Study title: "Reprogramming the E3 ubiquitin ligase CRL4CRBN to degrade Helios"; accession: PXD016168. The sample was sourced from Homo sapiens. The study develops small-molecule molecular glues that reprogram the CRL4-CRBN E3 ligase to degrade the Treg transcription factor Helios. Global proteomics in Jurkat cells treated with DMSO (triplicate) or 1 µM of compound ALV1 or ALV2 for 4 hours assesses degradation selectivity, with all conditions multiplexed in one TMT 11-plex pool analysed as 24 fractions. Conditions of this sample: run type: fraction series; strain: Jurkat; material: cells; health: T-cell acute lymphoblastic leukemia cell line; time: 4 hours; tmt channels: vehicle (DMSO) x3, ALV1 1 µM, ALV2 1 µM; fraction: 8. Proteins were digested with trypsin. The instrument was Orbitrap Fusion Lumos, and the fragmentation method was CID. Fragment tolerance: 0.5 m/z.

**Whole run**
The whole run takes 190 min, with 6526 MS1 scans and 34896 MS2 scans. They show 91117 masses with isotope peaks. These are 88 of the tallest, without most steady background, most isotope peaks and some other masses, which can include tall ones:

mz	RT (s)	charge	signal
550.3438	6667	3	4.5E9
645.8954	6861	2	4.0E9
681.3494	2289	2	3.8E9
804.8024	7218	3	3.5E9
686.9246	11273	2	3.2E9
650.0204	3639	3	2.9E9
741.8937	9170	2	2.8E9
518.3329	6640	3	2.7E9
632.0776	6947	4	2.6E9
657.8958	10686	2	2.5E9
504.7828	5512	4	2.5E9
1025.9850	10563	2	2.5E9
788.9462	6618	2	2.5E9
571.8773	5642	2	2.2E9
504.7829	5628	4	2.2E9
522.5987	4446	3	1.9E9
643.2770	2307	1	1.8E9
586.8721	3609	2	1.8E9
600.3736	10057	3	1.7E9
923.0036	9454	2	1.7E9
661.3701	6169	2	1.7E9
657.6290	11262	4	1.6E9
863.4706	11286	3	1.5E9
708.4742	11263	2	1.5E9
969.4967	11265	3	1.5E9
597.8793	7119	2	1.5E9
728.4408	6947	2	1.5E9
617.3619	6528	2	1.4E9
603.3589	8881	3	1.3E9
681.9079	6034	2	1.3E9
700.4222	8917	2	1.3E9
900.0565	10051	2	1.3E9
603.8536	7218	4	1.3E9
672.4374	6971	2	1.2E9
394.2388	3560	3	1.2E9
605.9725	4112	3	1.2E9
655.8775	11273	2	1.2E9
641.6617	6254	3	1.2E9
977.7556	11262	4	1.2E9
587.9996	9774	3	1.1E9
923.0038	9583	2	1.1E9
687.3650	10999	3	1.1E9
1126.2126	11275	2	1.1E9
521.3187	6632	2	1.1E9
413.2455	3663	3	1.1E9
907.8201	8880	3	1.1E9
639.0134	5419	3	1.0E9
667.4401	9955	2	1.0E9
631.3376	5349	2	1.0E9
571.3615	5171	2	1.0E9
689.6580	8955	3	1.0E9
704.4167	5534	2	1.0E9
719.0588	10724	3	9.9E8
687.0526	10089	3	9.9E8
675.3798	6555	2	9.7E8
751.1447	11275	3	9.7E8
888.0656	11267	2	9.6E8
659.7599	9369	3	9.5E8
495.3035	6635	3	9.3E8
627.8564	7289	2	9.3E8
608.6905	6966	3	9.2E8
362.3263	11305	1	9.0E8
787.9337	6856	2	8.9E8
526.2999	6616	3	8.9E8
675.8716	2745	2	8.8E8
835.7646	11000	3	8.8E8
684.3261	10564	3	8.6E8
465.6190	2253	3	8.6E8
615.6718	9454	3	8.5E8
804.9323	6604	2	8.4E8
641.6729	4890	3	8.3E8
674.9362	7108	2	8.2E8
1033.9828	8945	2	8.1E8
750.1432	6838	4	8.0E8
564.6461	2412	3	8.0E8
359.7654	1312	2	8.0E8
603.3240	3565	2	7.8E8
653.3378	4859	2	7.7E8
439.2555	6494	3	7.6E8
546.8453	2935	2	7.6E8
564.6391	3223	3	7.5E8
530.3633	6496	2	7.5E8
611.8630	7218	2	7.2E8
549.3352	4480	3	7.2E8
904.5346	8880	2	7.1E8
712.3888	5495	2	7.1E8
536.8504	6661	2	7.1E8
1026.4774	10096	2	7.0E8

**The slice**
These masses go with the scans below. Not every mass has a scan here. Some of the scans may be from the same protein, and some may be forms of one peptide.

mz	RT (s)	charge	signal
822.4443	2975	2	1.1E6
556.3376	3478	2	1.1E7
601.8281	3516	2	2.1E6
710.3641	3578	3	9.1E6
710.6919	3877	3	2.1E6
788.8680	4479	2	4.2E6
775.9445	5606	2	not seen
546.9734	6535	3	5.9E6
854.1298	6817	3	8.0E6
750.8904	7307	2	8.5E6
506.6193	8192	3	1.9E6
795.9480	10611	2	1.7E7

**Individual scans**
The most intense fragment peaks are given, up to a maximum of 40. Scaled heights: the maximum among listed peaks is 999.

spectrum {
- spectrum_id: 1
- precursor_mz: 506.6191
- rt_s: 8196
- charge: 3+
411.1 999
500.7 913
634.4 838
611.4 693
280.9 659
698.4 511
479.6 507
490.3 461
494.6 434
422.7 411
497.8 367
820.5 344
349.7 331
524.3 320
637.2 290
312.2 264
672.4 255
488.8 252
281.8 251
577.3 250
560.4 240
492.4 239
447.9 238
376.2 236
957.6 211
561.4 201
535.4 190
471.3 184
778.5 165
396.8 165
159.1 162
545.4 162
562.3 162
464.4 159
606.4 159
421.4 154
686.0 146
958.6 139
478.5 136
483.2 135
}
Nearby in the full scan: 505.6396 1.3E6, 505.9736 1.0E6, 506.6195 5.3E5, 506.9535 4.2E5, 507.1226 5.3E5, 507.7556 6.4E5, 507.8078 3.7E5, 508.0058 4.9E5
Assignments:
312.2,y2
524.3,y4
611.4,y5
698.4,y6
349.7,y6 2+
471.3,y8 2+
464.4,b2
577.3,b3
634.4,b4
820.5,b5
497.8,b7 2+
672.4,b10 2+
488.8,b7-H2O 2+
545.4,b8-H2O 2+
606.4,a4
411.1,y3 or b5 2+
500.7,precursor-H2O 3+
159.1,imm(W)
Sequences that fit: {"[TMT6plex]-FSLGWSSLVHR": "almost certain"}
Source protein: Mitofusin-1 (MFN1, Q8IWA4)

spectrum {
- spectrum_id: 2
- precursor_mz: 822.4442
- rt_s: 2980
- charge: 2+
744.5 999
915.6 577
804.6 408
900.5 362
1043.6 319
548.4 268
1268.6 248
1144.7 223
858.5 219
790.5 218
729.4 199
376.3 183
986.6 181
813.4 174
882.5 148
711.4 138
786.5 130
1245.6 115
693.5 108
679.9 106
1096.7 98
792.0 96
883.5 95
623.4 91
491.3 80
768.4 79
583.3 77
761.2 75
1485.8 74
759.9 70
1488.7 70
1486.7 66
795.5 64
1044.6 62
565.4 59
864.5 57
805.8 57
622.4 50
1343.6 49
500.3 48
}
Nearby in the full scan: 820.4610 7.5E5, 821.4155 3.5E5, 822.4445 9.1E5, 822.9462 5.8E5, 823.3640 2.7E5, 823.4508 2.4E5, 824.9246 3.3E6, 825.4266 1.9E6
Assignments:
376.3,y1
491.3,y2
548.4,y3
744.5,y5
858.5,y6
915.6,y7
986.6,y8
1043.6,y9
1144.7,y10
1245.6,y11
623.4,y11 2+
679.9,y12 2+
500.3,b5
729.4,b8
786.5,b9
900.5,b10
1096.7,b12
1268.6,b14
583.3,b6-H2O
711.4,b8-H2O
768.4,b9-H2O
882.5,b10-H2O
813.4,precursor-H2O 2+
1044.6,y9 13C
Sequences that fit: {"ADVLTTGAGNPVGDK[TMT6plex]": "almost certain"}
Source protein: Catalase (CAT, P04040)

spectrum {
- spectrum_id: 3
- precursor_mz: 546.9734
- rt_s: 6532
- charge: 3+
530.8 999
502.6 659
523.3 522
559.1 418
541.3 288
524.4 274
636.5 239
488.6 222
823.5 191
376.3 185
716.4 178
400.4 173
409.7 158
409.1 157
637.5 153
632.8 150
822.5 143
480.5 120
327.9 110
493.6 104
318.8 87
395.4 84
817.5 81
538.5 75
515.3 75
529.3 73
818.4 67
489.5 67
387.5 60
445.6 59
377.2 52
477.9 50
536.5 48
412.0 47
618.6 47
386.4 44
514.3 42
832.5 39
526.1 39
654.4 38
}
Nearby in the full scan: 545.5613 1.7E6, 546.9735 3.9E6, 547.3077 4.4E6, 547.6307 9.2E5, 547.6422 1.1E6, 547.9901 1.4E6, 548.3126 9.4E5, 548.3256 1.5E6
Assignments:
376.3,y1
523.3,y2
636.5,y3
822.5,y4
412.0,y4 2+
654.4,b4
327.9,b4 2+
817.5,b5
502.6,b6 2+
559.1,b7 2+
632.8,b8 2+
400.4,b5-H2O 2+
318.8,b4-H2O 2+ or y3 2+
493.6,y5 2+ or b6-H2O 2+
541.3,precursor-H2O 3+
377.2,y1 13C
Sequences that fit: {"[TMT6plex]-EGHTYWLFK[TMT6plex]": "almost certain"}
Source protein: Erythroid differentiation-related factor 1 (EDRF1, Q3B7T1)

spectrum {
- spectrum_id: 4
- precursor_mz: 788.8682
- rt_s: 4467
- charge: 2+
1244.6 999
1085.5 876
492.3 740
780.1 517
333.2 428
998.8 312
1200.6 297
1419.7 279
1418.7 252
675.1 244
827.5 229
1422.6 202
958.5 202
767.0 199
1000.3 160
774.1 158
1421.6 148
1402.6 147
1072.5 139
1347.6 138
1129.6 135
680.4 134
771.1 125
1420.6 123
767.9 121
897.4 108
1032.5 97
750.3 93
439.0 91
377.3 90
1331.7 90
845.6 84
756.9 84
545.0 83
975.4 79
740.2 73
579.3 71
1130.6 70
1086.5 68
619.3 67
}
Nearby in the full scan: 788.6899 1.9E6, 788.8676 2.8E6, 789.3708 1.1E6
Assignments:
333.2,y3
619.3,y6
750.3,y7
897.4,y8
1085.5,y10
1200.6,y11
377.3,b1
492.3,b2
579.3,b3
680.4,b4
827.5,b5
958.5,b6
1072.5,b7
1129.6,b8
1244.6,b9
1331.7,b10
1402.6,b11
780.1,precursor-H2O 2+
1086.5,y10 13C
1130.6,b8 13C
Sequences that fit: {"[TMT6plex]-FDSTFMNGDSAR": "almost certain"}
Source protein: Zinc finger protein 592 (ZNF592, Q92610)

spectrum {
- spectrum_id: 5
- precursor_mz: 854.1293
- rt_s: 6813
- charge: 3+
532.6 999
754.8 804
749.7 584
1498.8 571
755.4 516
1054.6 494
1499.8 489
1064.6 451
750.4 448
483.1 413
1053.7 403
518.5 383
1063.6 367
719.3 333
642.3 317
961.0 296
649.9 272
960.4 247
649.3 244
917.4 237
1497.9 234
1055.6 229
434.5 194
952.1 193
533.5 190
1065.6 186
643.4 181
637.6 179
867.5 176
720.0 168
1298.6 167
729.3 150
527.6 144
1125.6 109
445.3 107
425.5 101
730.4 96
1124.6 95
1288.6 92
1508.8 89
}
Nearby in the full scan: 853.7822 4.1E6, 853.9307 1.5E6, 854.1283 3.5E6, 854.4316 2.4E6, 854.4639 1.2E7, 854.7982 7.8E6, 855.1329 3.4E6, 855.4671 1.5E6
Assignments:
642.3,y6
729.3,y7
1053.7,y10
527.6,y10 2+
1124.6,y11
1497.9,y14
749.7,y14 2+
867.5,b6
434.5,b6 2+
483.1,b7 2+
1063.6,b8
532.6,b8 2+
637.6,b10 2+
719.3,b11 2+
754.8,b12 2+
960.4,b16 2+
Sequences that fit: {"[TMT6plex]-VLHSSNPVPLYAPNLSPPADSR": "highly likely"}
Source protein: Zinc finger protein 592 (ZNF592, Q92610)

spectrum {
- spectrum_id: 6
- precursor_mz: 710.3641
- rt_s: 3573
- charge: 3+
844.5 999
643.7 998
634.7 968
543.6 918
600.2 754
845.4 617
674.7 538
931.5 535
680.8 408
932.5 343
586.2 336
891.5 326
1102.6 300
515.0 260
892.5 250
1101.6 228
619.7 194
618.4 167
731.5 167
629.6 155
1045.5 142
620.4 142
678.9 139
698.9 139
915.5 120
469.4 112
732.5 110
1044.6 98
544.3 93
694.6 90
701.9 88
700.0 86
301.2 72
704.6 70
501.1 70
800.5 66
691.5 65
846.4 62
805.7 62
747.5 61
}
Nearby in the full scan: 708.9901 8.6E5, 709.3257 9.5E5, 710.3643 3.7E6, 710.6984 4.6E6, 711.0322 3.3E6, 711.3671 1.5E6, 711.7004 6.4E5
Assignments:
844.5,y9
931.5,y10
1044.6,y11
1101.6,y12
619.7,y13 2+
618.4,b4
731.5,b5
891.5,b6
515.0,b7 2+
543.6,b8 2+
600.2,b9 2+
643.7,b10 2+
805.7,b14 2+
704.6,precursor-H2O 3+
845.4,y9 13C
932.5,y10 13C
Sequences that fit: {"[TMT6plex]-APGYIC[Carbamidomethyl]HGLSPGGLSNGSR": "almost certain"}
Source protein: Protein-glucosylgalactosylhydroxylysine glucosidase (PGGHG, Q32M88)

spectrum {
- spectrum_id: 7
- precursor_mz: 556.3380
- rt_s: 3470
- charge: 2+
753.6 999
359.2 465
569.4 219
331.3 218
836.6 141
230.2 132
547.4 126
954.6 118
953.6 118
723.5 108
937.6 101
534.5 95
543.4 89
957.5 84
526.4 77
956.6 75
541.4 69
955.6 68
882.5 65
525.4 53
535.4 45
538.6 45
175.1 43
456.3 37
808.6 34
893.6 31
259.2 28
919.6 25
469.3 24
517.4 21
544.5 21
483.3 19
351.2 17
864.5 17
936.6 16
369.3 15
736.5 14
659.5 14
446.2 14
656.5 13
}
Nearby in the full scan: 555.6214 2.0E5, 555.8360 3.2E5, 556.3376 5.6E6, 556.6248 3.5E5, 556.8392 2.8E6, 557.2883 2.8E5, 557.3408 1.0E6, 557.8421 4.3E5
Assignments:
175.1,y1
543.4,y5
753.6,y7
359.2,b1
456.3,b2
569.4,b3
723.5,b5
836.6,b6
937.6,b7
259.2,y2-NH3
525.4,y5-H2O
526.4,y5-NH3
736.5,y7-NH3
919.6,b7-H2O
331.3,a1
541.4,a3
808.6,a6
547.4,precursor-H2O 2+
544.5,y5 13C
Sequences that fit: {"[TMT6plex]-EPLPGLTR": "almost certain"}
Source protein: Leukocyte receptor cluster member 8 (LENG8, Q96PV6)

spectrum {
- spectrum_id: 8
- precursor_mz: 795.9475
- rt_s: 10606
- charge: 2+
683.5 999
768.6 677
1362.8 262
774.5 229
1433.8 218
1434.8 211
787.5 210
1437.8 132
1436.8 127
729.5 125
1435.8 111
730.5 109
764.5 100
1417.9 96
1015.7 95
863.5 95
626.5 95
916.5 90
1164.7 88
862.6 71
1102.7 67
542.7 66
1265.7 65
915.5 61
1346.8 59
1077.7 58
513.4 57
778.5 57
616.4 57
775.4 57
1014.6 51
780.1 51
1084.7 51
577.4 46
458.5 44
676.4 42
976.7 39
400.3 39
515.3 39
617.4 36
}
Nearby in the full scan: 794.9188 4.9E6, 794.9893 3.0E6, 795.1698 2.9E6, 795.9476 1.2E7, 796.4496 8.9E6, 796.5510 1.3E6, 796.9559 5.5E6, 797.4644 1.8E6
Assignments:
577.4,y5
676.4,y6
862.6,y7
515.3,b3
616.4,b4
729.5,b5
915.5,b6
1014.6,b7
400.3,a2
Sequences that fit: {"[TMT6plex]-PTSTIWVSMLAR": "highly likely"}
Source protein: DNA-directed RNA polymerase II subunit RPB2 (POLR2B, P30876)

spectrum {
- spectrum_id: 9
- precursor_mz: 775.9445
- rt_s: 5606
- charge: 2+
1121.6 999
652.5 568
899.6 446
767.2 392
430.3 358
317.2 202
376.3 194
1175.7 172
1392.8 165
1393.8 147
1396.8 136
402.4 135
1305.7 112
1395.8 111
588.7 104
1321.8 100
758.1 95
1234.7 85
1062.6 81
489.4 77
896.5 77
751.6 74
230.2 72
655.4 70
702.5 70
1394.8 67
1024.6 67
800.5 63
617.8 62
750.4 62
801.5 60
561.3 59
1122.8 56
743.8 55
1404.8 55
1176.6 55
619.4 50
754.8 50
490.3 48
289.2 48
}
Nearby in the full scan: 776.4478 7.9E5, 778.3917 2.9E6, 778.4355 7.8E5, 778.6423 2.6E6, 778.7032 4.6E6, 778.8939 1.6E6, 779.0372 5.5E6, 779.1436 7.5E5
Assignments:
376.3,y1
489.4,y2
652.5,y3
896.5,y5
1024.6,y7
1121.6,y8
561.3,y8 2+
1234.7,y9
617.8,y9 2+
317.2,b1
430.3,b2
655.4,b5
899.6,b7
1062.6,b8
1175.7,b9
750.4,y4-NH3
289.2,a1
402.4,a2
767.2,precursor-H2O 2+
1122.8,y8 13C
1176.6,b9 13C
Sequences that fit: {"[TMT6plex]-SLPGAEDYIK[TMT6plex]": "almost certain"}
Source protein: Cartilage-associated protein (CRTAP, O75718)

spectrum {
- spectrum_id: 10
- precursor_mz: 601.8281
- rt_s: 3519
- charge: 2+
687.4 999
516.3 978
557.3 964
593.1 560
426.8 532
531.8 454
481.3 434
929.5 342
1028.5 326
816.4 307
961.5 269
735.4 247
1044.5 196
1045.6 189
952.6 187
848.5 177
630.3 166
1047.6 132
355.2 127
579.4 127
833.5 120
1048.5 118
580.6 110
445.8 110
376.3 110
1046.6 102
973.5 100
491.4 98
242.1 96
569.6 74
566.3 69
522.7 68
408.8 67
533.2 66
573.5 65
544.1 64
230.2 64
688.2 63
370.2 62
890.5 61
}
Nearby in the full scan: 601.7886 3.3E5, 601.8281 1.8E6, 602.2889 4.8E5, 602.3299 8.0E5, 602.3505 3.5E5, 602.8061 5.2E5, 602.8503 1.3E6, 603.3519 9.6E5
Assignments:
573.5,y4
687.4,y5
516.3,b3
630.3,b4
816.4,b5
929.5,b6
1028.5,b7
370.2,y3-NH3
593.1,precursor-H2O 2+
688.2,y5 13C
Sequences that fit: {"[TMT6plex]-GNDNWLVR": "almost certain"}
Source protein: Phosphatidylinositol 4-kinase type 2-beta (PI4K2B, Q8TCG2)

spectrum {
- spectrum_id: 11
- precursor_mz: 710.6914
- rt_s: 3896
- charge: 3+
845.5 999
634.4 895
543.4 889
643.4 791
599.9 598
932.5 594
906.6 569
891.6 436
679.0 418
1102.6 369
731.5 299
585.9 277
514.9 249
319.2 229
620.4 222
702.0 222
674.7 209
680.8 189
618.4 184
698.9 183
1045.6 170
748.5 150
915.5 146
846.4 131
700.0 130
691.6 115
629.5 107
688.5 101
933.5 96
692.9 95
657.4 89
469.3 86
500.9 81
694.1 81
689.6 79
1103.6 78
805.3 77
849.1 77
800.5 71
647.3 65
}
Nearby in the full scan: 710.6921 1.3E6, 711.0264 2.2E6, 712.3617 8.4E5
Compared with scan 6, this peptide measures about 0.98 Da heavier. Shared peaks include that scan's b4, b5, b6, b8 2+, b9 2+ and b10 2+.
Assignments:
319.2,y3
634.4,y6
748.5,y8
845.5,y9
932.5,y10
1045.6,y11
1102.6,y12
620.4,y13 2+
915.5,y18 2+
618.4,b4
731.5,b5
891.6,b6
543.4,b8 2+
599.9,b9 2+
643.4,b10 2+
849.1,b15 2+
906.6,b16 2+
514.9,b7 2+ or y11-NH3 2+
846.4,y9 13C
933.5,y10 13C
1103.6,y12 13C
Sequences that fit: {"[TMT6plex]-APGYIC[Carbamidomethyl]HGLSPGGLSN[Deamidated]GSR": "almost certain"}
Source protein: Protein-glucosylgalactosylhydroxylysine glucosidase (PGGHG, Q32M88)

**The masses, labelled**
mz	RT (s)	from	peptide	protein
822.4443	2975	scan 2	ADVLTTGAGNPVGDK[TMT6plex]	CAT
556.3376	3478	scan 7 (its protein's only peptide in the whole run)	[TMT6plex]-EPLPGLTR	LENG8 (rests on one peptide)
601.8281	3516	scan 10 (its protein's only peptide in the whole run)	[TMT6plex]-GNDNWLVR	PI4K2B (rests on one peptide)
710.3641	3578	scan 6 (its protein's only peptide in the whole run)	[TMT6plex]-APGYIC[Carbamidomethyl]HGLSPGGLSNGSR	PGGHG (rests on one peptide)
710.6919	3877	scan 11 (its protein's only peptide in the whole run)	[TMT6plex]-APGYIC[Carbamidomethyl]HGLSPGGLSN[Deamidated]GSR	PGGHG (rests on one peptide)
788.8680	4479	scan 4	[TMT6plex]-FDSTFMNGDSAR	ZNF592
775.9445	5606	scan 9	[TMT6plex]-SLPGAEDYIK[TMT6plex]	CRTAP
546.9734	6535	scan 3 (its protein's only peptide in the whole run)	[TMT6plex]-EGHTYWLFK[TMT6plex]	EDRF1 (rests on one peptide)
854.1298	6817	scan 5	[TMT6plex]-VLHSSNPVPLYAPNLSPPADSR	ZNF592
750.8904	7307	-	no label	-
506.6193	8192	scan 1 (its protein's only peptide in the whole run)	[TMT6plex]-FSLGWSSLVHR	MFN1 (rests on one peptide)
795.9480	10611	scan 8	[TMT6plex]-PTSTIWVSMLAR	POLR2B

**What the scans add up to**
- Scans 4 and 5: 2 peptides of Zinc finger protein 592 (ZNF592, Q92610). These scans cover residues 110-121 and 558-579 of its 1267 residues.